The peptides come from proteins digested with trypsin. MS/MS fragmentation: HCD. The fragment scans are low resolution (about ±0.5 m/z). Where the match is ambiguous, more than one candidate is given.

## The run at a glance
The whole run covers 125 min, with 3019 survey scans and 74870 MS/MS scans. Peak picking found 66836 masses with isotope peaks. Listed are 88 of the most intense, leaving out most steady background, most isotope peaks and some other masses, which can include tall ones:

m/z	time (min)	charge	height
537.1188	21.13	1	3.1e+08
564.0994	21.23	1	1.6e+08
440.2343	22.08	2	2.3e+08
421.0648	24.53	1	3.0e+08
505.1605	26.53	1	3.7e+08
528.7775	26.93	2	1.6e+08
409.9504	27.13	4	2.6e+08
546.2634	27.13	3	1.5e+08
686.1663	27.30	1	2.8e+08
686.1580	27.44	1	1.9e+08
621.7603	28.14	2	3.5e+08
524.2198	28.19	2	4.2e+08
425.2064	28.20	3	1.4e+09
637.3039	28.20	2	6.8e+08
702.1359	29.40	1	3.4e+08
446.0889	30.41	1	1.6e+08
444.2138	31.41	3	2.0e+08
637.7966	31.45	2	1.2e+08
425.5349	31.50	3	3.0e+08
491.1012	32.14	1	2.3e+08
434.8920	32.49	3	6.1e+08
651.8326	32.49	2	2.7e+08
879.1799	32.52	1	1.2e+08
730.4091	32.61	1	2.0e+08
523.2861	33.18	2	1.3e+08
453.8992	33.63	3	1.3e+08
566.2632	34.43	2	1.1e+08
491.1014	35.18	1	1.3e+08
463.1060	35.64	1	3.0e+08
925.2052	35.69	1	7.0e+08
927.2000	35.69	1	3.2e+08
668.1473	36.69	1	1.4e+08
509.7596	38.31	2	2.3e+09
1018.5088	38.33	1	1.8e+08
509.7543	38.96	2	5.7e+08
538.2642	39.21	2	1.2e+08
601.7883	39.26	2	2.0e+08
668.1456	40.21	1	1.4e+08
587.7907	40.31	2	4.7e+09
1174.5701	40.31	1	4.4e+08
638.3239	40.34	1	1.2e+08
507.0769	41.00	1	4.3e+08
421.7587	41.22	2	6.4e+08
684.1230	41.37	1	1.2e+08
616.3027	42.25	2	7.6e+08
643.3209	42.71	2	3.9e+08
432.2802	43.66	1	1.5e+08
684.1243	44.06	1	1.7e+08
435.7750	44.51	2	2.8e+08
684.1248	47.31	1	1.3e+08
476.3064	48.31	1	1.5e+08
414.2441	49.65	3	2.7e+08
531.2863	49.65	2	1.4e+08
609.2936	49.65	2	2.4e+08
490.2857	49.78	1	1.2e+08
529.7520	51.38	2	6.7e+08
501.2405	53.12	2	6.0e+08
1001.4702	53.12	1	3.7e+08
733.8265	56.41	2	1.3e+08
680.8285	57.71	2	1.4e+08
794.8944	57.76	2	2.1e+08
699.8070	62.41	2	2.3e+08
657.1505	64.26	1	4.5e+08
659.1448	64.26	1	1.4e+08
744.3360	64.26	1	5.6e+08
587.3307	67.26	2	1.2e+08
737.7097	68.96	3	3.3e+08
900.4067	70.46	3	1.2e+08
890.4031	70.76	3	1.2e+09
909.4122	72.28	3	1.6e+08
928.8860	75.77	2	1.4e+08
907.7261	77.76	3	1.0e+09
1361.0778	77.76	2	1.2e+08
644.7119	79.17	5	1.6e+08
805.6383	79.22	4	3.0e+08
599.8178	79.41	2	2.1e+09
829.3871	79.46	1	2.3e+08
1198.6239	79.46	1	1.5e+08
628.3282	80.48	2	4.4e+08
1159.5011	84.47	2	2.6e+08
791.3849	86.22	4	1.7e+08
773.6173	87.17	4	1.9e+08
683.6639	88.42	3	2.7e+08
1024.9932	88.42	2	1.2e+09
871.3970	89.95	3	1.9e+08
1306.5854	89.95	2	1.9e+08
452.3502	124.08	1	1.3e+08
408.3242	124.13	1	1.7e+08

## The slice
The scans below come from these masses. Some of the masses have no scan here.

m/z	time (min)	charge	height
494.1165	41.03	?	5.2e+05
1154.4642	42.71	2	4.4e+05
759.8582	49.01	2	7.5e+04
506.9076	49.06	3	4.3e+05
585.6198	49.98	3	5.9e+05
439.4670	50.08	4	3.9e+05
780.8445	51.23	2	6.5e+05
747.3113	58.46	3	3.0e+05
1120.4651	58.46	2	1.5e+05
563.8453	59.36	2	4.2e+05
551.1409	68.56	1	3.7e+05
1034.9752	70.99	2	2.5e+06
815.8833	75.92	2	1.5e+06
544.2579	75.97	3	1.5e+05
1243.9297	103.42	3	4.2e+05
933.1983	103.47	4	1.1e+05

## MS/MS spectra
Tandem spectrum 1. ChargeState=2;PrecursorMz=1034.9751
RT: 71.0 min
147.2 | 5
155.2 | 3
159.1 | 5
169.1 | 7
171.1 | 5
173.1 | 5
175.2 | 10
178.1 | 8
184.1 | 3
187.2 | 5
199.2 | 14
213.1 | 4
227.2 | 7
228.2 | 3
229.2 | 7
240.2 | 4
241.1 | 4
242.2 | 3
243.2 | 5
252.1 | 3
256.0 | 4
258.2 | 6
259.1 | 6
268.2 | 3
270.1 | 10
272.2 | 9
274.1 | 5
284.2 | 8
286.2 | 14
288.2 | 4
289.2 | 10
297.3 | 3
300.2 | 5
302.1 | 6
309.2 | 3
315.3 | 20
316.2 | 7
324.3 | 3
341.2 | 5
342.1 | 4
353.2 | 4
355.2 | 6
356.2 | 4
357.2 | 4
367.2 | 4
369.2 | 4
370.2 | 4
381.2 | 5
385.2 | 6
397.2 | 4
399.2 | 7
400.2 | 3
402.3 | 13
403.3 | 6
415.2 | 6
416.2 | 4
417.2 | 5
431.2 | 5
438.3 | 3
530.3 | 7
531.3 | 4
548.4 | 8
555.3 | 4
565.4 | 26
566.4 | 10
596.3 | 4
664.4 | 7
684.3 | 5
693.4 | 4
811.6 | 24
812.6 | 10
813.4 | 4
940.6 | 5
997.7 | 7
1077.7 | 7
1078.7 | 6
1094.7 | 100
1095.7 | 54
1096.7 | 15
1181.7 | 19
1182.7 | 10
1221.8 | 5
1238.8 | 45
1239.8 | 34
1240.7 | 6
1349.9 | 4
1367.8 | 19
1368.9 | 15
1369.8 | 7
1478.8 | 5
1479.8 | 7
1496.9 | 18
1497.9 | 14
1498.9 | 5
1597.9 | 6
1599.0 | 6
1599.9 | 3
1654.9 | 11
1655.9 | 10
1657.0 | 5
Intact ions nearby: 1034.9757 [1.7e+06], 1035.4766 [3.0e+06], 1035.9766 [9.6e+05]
Top candidate: DGLEGTEEGSPGEFVYLNR (confidence 99%)
Fragment matches: 155.2 b2-H2O, 173.1 b2, 175.2 y1, 258.2 a3, 268.2 b3-H2O, 272.2 y2-NH3, 286.2 b3, 289.2 y2, 397.2 b4-H2O, 402.3 y3, 415.2 b4, 555.3 b6-H2O, 565.4 y4, 566.4 y4 iso1, 664.4 y5, 811.6 y6, 812.6 y6 iso1, 940.6 y7, 997.7 y8, 1077.7 y9-NH3, 1094.7 y9, 1095.7 y9 iso1, 1181.7 y10, 1182.7 y10 iso1, 1221.8 y11-NH3, 1238.8 y11, 1239.8 y11 iso1, 1349.9 y12-H2O, 1367.8 y12, 1368.9 y12 iso1, 1478.8 y13-H2O, 1479.8 y13-NH3, 1496.9 y13, 1497.9 y13 iso1, 1597.9 y14, 1599.0 y14 iso1, 1654.9 y15, 1655.9 y15 iso1

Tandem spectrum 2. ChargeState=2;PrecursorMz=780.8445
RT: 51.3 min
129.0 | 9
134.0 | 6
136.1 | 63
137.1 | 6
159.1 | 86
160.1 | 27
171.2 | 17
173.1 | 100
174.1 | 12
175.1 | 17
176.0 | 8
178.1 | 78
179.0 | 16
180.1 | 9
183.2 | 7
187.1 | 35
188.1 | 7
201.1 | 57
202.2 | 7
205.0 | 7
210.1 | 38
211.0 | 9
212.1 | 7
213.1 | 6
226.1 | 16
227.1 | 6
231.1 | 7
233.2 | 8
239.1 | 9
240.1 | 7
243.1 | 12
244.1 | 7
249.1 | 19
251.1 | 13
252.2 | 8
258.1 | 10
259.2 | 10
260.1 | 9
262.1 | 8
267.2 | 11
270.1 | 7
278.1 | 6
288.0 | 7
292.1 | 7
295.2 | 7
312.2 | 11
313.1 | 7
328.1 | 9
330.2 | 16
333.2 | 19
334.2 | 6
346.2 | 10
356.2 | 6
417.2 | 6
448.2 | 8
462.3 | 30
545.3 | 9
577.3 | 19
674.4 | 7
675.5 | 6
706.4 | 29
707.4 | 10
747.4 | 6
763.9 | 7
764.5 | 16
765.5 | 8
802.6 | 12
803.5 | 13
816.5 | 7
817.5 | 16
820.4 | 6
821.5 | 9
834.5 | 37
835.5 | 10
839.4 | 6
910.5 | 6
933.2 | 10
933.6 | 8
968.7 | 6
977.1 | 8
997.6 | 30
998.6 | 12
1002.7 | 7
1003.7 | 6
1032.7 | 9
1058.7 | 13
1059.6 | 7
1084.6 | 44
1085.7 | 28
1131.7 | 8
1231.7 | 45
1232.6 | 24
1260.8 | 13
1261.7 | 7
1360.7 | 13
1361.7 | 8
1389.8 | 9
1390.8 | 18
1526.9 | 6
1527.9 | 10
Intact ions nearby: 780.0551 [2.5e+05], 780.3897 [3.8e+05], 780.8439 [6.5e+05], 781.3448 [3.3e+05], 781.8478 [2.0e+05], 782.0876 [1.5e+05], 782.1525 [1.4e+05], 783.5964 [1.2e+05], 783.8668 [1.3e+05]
Top candidate: SLEFSYQEDESAR (confidence 99%)
Fragment matches: 136.1 imm(Y), 173.1 a2, 175.1 y1, 183.2 b2-H2O, 201.1 b2, 312.2 b3-H2O, 330.2 b3, 333.2 y3, 462.3 y4, 577.3 y5, 706.4 y6, 707.4 y6 iso1, 816.5 y7-H2O, 817.5 y7-NH3, 834.5 y7, 835.5 y7 iso1, 997.6 y8, 998.6 y8 iso1, 1084.6 y9, 1085.7 y9 iso1, 1231.7 y10, 1232.6 y10 iso1, 1360.7 y11, 1361.7 y11 iso1

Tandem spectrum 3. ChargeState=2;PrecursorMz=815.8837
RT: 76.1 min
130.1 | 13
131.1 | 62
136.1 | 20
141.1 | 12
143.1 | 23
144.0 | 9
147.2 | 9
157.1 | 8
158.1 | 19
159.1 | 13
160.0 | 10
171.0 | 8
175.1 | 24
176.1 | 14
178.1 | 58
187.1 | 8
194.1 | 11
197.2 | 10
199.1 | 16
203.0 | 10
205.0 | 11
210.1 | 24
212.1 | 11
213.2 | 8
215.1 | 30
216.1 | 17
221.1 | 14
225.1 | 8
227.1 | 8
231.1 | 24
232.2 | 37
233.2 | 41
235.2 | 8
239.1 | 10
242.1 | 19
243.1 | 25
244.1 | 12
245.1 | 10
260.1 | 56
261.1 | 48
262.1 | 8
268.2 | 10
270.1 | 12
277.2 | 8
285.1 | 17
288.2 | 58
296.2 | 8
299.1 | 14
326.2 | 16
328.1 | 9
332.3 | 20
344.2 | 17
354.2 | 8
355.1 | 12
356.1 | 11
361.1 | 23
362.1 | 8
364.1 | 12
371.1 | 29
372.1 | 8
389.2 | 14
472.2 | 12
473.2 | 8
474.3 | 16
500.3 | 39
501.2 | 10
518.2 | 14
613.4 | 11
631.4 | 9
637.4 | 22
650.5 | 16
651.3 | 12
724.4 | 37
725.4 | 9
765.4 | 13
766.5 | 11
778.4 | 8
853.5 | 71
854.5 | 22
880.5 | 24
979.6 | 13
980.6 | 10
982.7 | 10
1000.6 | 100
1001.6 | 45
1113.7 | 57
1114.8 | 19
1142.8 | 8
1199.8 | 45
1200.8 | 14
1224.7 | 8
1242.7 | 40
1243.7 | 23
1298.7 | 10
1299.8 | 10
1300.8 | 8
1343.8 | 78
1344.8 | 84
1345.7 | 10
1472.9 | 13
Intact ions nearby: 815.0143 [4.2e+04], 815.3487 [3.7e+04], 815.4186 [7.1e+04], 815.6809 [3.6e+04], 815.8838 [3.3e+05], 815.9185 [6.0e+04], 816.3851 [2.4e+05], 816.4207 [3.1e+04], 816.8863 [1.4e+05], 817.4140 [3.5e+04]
Top candidate: (+57.02)-TETELFESYIEGR (confidence 85%)
Fragment matches: 131.1 a1, 136.1 imm(Y), 157.1 y1-H2O, 175.1 y1, 232.2 y2, 260.1 a2, 270.1 b2-H2O, 288.2 b2, 389.2 b3, 474.3 y4, 500.3 b4-H2O, 501.2 b4-H2O iso1, 518.2 b4, 613.4 b5-H2O, 631.4 b5, 637.4 y5, 724.4 y6, 725.4 y6 iso1, 778.4 b6, 853.5 y7, 854.5 y7 iso1, 1000.6 y8, 1001.6 y8 iso1, 1113.7 y9, 1114.8 y9 iso1, 1224.7 y10-H2O, 1242.7 y10, 1243.7 y10 iso1, 1343.8 y11, 1472.9 y12

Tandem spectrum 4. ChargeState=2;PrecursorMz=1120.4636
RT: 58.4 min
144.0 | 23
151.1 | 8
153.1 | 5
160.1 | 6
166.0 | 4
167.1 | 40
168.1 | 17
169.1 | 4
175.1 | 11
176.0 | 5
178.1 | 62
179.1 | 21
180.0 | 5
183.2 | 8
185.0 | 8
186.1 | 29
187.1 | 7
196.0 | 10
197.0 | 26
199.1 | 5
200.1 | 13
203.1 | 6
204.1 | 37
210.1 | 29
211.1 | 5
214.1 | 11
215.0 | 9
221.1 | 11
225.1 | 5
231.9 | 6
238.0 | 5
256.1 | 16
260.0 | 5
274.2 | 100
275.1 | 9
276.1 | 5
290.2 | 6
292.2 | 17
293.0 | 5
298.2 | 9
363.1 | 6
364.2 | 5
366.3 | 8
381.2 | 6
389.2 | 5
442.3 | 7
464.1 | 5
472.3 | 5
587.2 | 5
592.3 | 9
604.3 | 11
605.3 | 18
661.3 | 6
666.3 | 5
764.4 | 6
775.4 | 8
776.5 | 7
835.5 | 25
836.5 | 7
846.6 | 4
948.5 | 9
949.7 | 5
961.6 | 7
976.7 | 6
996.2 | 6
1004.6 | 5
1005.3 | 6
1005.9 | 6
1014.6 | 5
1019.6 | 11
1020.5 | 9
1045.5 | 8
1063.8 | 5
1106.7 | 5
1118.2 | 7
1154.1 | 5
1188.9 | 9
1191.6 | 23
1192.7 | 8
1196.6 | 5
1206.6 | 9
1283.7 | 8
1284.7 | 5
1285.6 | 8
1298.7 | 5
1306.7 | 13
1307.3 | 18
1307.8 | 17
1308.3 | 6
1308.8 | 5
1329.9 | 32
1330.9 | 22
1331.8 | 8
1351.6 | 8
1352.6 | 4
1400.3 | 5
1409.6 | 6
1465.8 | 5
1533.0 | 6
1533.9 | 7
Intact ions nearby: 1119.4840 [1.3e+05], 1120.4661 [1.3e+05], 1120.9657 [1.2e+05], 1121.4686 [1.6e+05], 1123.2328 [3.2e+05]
Top candidate: AQLTSC(+57.02)DLC(+57.02)GDALAC(+57.02)GPC(+57.02)DR (confidence 90%)
Fragment matches: 175.1 y1, 183.2 b2-NH3, 200.1 b2, 290.2 y2, 604.3 y5, 661.3 b6, 764.4 y6, 835.5 y7, 836.5 y7 iso1, 948.5 y8, 1019.6 y9, 1020.5 y9 iso1, 1106.7 b10, 1191.6 y11, 1192.7 y11 iso1, 1351.6 y12, 1352.6 y12 iso1

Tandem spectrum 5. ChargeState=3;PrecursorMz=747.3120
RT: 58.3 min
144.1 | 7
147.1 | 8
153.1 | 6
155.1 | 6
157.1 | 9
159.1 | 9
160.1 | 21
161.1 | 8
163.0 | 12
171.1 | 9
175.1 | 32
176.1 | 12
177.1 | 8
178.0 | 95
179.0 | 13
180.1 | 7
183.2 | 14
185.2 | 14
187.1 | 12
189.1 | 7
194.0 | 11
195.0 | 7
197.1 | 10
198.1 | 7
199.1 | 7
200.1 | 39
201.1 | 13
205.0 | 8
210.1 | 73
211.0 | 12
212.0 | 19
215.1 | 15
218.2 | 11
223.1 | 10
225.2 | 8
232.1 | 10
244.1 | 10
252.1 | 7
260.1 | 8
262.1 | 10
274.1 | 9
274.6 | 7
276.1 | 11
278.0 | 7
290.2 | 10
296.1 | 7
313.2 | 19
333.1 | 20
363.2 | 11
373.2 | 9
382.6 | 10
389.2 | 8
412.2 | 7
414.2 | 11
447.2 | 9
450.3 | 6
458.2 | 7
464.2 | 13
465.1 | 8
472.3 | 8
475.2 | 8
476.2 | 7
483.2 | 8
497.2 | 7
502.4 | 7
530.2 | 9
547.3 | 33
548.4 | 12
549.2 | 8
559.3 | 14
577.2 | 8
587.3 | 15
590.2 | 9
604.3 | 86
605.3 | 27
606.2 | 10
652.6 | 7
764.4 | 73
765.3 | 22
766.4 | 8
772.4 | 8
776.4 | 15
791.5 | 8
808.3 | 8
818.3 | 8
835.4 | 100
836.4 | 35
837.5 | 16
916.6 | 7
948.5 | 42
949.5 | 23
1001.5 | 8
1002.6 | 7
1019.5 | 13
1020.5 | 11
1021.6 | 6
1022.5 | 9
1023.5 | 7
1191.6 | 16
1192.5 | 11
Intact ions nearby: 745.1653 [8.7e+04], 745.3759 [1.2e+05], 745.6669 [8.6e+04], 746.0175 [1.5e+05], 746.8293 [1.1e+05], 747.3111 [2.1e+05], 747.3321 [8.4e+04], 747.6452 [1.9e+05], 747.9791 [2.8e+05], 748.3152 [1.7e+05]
The same neutral mass as scan 4, in a different charge state and at about the same time. Shared peaks include scan 4's y1, y2, y5, y6, y7, y8, y9 and y11.
Top candidate: AQLTSC(+57.02)DLC(+57.02)GDALAC(+57.02)GPC(+57.02)DR (confidence 99%)
Fragment matches: 175.1 y1, 183.2 b2-NH3, 200.1 b2, 290.2 y2, 313.2 b3, 414.2 b4, 450.3 y3, 483.2 b5-H2O, 547.3 y4, 548.4 y4 iso1, 587.3 y5-NH3 or y11-H2O++, 604.3 y5, 605.3 y5 iso1, 764.4 y6, 765.3 y6 iso1, 776.4 b7, 835.4 y7, 836.4 y7 iso1, 948.5 y8, 949.5 y8 iso1, 1001.5 y9-H2O, 1019.5 y9, 1020.5 y9 iso1, 1191.6 y11, 1192.5 y11 iso1

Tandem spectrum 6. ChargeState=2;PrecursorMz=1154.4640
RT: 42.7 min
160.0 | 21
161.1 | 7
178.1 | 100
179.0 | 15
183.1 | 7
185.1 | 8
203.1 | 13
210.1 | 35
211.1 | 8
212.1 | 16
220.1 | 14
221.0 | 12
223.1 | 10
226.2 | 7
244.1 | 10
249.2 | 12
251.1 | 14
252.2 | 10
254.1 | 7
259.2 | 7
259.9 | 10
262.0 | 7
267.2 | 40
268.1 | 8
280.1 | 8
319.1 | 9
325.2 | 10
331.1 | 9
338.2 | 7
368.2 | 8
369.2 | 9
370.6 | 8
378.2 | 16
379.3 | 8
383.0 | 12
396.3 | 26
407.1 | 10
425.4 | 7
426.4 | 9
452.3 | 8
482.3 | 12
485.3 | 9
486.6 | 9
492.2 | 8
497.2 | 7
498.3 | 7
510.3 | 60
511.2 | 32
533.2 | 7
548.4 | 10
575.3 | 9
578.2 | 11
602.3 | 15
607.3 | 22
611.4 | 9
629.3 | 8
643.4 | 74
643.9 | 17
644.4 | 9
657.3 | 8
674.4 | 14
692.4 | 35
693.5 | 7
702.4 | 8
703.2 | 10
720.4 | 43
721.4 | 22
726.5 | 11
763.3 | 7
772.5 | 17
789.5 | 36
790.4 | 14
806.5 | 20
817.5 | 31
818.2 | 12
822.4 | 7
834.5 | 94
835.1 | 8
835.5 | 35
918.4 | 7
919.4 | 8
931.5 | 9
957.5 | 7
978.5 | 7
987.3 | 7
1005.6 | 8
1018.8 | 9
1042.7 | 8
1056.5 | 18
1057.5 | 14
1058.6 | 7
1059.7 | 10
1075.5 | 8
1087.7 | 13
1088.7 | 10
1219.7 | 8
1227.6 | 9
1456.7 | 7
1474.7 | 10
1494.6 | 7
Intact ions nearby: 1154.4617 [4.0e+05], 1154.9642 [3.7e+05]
Top candidate: HEENPINPGVDQC(+57.02)C(+57.02)TSSYSN (confidence 99%)
Fragment matches: 203.1 y2-NH3, 220.1 y2, 249.2 b2-H2O, 267.2 b2, 368.2 a3, 378.2 b3-H2O, 396.3 b3, 452.3 y4-H2O, 482.3 a4, 492.2 b4-H2O, 510.3 b4, 607.3 b5, 692.4 a6, 702.4 b6-H2O, 720.4 b6, 721.4 b6 iso1, 806.5 a7, 817.5 b7-NH3, 834.5 b7, 931.5 b8, 978.5 y8, 1087.7 b10, 1088.7 b10 iso1, 1456.7 y13-H2O, 1474.7 y13

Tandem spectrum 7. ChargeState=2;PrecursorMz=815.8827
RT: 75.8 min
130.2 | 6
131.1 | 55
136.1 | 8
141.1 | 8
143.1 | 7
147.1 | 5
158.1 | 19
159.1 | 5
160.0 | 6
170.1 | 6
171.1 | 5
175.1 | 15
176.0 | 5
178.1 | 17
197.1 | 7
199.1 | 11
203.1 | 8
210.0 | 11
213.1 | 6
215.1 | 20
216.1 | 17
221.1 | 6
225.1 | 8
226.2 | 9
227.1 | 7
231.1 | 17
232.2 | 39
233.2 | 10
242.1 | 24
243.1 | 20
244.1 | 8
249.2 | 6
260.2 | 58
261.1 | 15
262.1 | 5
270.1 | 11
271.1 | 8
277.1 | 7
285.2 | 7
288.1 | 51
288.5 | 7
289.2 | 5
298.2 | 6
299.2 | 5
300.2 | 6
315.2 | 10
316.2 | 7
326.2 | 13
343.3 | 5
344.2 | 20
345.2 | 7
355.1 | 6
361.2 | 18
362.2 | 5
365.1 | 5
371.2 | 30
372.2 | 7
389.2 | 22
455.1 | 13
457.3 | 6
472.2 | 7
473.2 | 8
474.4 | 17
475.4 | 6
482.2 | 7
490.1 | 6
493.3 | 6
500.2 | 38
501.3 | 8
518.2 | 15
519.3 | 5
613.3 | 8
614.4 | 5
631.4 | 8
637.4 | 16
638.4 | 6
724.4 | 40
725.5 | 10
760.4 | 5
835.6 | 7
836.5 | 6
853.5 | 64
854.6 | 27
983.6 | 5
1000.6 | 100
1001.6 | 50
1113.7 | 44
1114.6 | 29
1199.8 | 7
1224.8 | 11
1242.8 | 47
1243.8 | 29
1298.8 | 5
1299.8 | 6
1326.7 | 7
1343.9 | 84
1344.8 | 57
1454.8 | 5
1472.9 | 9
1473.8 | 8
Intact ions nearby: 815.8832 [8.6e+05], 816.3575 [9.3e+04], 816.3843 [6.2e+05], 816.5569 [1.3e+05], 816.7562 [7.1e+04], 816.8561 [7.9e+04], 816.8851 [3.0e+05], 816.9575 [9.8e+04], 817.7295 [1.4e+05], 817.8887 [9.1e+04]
The same precursor as scan 3 and at about the same time. Shared peaks include scan 3's y5, y6, y7, y8, y9, y10, y11 and y12.
Top candidate: (+57.02)-TETELFESYIEGR (confidence 70%)
Fragment matches: 131.1 a1, 136.1 imm(Y), 158.1 y1-NH3, 175.1 y1, 215.1 y2-NH3, 232.2 y2, 260.2 a2, 270.1 b2-H2O, 288.1 b2, 343.3 y3-H2O, 344.2 y3-NH3, 361.2 y3 or a3, 371.2 b3-H2O, 372.2 b3-H2O iso1, 389.2 b3, 457.3 y4-NH3, 474.4 y4, 475.4 y4 iso1, 500.2 b4-H2O, 501.3 b4-H2O iso1, 518.2 b4, 519.3 b4 iso1, 613.3 b5-H2O, 631.4 b5, 637.4 y5, 638.4 y5 iso1, 724.4 y6, 725.5 y6 iso1, 760.4 b6-H2O, 835.6 y7-H2O, 853.5 y7, 854.6 y7 iso1, 983.6 y8-NH3, 1000.6 y8, 1001.6 y8 iso1, 1113.7 y9, 1114.6 y9 iso1, 1224.8 y10-H2O, 1242.8 y10, 1243.8 y10 iso1, 1326.7 y11-NH3, 1343.9 y11, 1344.8 y11 iso1, 1454.8 y12-H2O, 1472.9 y12, 1473.8 y12 iso1

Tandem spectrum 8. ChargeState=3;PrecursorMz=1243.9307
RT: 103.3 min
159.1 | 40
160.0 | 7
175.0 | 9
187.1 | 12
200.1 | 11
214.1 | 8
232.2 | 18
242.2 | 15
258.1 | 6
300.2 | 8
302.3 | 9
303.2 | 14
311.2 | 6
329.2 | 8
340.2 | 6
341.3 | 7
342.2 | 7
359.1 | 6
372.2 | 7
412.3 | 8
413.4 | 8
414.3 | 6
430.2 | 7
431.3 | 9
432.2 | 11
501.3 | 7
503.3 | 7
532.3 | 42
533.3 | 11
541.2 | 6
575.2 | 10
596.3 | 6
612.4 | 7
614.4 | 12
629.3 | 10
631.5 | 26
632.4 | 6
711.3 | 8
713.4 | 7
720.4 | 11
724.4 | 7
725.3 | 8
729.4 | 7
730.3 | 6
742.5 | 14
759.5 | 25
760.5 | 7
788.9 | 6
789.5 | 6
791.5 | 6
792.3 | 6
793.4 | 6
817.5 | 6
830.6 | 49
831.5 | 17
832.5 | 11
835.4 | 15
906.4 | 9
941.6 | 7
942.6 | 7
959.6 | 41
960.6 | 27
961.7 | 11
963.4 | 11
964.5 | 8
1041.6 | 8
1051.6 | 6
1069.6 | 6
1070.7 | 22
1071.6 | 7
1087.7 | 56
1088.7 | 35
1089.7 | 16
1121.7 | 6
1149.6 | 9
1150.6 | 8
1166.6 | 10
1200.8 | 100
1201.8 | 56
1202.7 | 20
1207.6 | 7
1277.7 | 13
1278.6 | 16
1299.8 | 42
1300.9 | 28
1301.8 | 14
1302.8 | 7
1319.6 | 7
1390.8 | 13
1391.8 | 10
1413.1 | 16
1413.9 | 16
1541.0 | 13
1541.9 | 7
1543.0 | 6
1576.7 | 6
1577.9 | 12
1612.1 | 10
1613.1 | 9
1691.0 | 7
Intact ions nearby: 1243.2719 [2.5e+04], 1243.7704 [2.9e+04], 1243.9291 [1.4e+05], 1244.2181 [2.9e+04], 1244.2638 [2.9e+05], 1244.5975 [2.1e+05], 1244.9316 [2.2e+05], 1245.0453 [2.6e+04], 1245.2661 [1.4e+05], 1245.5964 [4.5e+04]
Top candidate: APGNYC(+57.02)QDGWQLWIQDGEAQLVIQEAQVTQAGR (confidence 99%)
Fragment matches: 159.1 imm(W), 232.2 y2, 303.2 y3, 340.2 b4, 431.3 y4, 503.3 b5, 532.3 y5, 533.3 y5 iso1, 614.4 y6-NH3, 631.5 y6, 632.4 y6 iso1, 742.5 y7-NH3, 759.5 y7, 760.5 y7 iso1, 791.5 b7, 830.6 y8, 831.5 y8 iso1, 906.4 b8, 941.6 y9-H2O, 959.6 y9, 960.6 y9 iso1, 963.4 b9, 964.5 b9 iso1, 1069.6 y10-H2O, 1070.7 y10-NH3, 1071.6 y10-NH3 iso1, 1087.7 y10, 1088.7 y10 iso1, 1149.6 b10, 1200.8 y11, 1201.8 y11 iso1, 1277.7 b11, 1299.8 y12, 1300.9 y12 iso1, 1390.8 b12, 1391.8 b12 iso1, 1413.1 y25++, 1541.0 y14, 1541.9 y14 iso1, 1576.7 b13, 1612.1 y15, 1613.1 y15 iso1

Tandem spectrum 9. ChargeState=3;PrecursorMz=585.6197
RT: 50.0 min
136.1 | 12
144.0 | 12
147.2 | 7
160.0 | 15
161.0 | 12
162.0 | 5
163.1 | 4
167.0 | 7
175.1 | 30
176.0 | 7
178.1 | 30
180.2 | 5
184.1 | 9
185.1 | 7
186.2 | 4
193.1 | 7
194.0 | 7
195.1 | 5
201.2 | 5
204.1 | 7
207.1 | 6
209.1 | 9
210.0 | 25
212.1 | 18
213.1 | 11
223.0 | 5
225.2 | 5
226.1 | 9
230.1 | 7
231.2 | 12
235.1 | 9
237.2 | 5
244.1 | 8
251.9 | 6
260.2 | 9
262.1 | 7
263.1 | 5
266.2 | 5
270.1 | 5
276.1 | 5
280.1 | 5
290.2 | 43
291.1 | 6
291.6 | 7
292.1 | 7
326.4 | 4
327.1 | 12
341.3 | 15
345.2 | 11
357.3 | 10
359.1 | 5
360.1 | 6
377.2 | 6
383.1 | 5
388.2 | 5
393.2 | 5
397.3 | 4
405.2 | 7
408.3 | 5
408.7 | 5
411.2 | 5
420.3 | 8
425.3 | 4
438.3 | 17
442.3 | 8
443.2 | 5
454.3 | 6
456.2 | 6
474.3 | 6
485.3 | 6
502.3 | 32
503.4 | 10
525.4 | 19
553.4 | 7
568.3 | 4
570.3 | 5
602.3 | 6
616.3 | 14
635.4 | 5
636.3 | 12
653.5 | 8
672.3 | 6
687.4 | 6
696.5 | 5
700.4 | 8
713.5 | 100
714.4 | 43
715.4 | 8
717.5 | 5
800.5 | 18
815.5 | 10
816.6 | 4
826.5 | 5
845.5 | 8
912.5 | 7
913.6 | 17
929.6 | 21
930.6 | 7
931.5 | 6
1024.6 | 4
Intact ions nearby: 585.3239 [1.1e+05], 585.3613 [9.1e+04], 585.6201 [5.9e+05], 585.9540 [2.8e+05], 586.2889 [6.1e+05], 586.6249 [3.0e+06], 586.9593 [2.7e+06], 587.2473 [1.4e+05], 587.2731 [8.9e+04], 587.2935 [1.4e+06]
Top candidate: KHSTVFDNLPNPDDR (confidence 99%)
Fragment matches: 175.1 y1, 266.2 b2, 290.2 y2, 357.3 y6++, 388.2 y3-NH3, 405.2 y3, 408.3 b7++, 454.3 b4, 485.3 y4-NH3, 502.3 y4, 503.4 y4 iso1, 525.4 a5, 553.4 b5, 616.3 y5, 700.4 b6, 713.5 y6, 714.4 y6 iso1, 815.5 b7, 816.6 b7 iso1, 826.5 y7, 929.6 b8, 930.6 b8 iso1

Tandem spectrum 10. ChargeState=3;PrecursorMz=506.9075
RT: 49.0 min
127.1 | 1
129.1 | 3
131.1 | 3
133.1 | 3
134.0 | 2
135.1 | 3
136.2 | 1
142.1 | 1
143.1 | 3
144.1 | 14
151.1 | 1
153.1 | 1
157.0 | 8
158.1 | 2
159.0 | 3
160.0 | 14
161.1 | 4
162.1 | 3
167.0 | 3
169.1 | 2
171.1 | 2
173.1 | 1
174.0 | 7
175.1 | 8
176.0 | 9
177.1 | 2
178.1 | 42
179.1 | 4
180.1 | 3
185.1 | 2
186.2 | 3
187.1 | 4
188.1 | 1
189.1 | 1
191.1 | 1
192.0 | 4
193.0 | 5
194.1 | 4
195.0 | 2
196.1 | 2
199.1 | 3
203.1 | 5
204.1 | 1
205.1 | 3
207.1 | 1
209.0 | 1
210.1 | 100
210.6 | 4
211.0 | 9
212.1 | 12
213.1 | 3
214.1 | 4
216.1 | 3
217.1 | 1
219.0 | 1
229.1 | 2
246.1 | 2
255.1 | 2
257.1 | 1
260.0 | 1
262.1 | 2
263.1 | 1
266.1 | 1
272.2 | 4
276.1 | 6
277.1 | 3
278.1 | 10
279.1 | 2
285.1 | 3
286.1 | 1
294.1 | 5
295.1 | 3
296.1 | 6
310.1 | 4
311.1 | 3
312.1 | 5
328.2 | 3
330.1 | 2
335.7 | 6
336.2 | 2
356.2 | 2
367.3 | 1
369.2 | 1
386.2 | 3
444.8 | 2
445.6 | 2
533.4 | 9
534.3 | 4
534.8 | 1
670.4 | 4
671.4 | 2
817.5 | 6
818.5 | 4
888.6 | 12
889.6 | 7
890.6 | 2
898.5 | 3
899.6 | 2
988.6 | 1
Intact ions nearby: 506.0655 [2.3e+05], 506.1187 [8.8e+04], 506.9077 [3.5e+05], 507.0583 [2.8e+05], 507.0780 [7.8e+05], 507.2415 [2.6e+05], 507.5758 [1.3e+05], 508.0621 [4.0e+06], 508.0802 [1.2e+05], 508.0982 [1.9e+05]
Top candidate: SDTNNVAFHFNPR (confidence 90%)
Fragment matches: 157.0 y1-H2O, 203.1 b2, 210.1 b4++, 272.2 y2, 276.1 a3, 386.2 y3, 533.4 y4, 534.3 y4 iso1, 670.4 y5, 671.4 y5 iso1, 817.5 y6, 818.5 y6 iso1, 888.6 y7, 889.6 y7 iso1

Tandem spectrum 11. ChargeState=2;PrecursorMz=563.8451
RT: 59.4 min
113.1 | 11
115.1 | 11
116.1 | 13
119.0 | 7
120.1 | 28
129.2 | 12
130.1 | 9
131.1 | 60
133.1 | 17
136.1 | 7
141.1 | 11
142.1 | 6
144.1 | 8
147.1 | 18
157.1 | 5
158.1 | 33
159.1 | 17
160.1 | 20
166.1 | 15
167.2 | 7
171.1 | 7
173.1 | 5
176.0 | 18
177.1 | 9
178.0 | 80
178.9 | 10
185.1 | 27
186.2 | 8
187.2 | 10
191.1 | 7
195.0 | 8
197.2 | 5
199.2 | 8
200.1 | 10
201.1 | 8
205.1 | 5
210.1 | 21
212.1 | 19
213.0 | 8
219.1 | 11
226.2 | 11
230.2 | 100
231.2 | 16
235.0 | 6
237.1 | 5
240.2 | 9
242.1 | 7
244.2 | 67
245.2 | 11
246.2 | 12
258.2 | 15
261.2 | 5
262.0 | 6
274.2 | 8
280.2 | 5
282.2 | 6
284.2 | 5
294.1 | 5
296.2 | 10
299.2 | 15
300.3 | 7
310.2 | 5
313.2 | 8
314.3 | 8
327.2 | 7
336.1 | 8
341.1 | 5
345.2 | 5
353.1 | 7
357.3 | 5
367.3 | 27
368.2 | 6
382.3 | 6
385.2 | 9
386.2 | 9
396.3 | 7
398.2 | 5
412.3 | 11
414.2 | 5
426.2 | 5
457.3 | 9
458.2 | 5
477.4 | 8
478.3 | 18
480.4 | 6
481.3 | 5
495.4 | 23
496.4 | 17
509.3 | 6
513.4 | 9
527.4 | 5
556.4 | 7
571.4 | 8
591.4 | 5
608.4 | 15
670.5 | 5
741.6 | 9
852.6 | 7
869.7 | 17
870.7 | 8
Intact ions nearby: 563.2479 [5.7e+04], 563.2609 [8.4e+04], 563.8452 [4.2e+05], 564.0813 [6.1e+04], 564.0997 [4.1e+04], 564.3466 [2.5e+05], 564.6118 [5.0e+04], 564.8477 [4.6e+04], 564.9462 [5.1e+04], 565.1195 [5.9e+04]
Top candidate: (+57.02)-TVQAVLTIPK (confidence 70%)
Fragment matches: 129.2 y1-H2O, 131.1 a1, 147.1 y1, 159.1 b1, 226.2 y2-H2O, 230.2 a2, 240.2 b2-H2O, 244.2 y2, 258.2 b2, 357.3 y3, 386.2 b3, 457.3 b4, 556.4 b5, 571.4 y5, 670.5 y6, 741.6 y7, 852.6 y8-NH3, 869.7 y8, 870.7 y8 iso1

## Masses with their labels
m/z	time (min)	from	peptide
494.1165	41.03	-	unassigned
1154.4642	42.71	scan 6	HEENPINPGVDQC(+57.02)C(+57.02)TSSYSN
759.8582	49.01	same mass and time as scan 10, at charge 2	SDTNNVAFHFNPR
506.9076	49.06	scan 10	SDTNNVAFHFNPR
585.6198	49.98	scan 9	KHSTVFDNLPNPDDR
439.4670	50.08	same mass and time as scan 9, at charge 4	KHSTVFDNLPNPDDR
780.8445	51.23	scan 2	SLEFSYQEDESAR
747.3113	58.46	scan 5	AQLTSC(+57.02)DLC(+57.02)GDALAC(+57.02)GPC(+57.02)DR
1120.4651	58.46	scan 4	AQLTSC(+57.02)DLC(+57.02)GDALAC(+57.02)GPC(+57.02)DR
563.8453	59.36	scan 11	(+57.02)-TVQAVLTIPK (uncertain)
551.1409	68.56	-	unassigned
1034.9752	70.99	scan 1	DGLEGTEEGSPGEFVYLNR
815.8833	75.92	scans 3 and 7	(+57.02)-TETELFESYIEGR
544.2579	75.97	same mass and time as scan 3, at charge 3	(+57.02)-TETELFESYIEGR
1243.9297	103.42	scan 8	APGNYC(+57.02)QDGWQLWIQDGEAQLVIQEAQVTQAGR
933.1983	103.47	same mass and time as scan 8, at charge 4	APGNYC(+57.02)QDGWQLWIQDGEAQLVIQEAQVTQAGR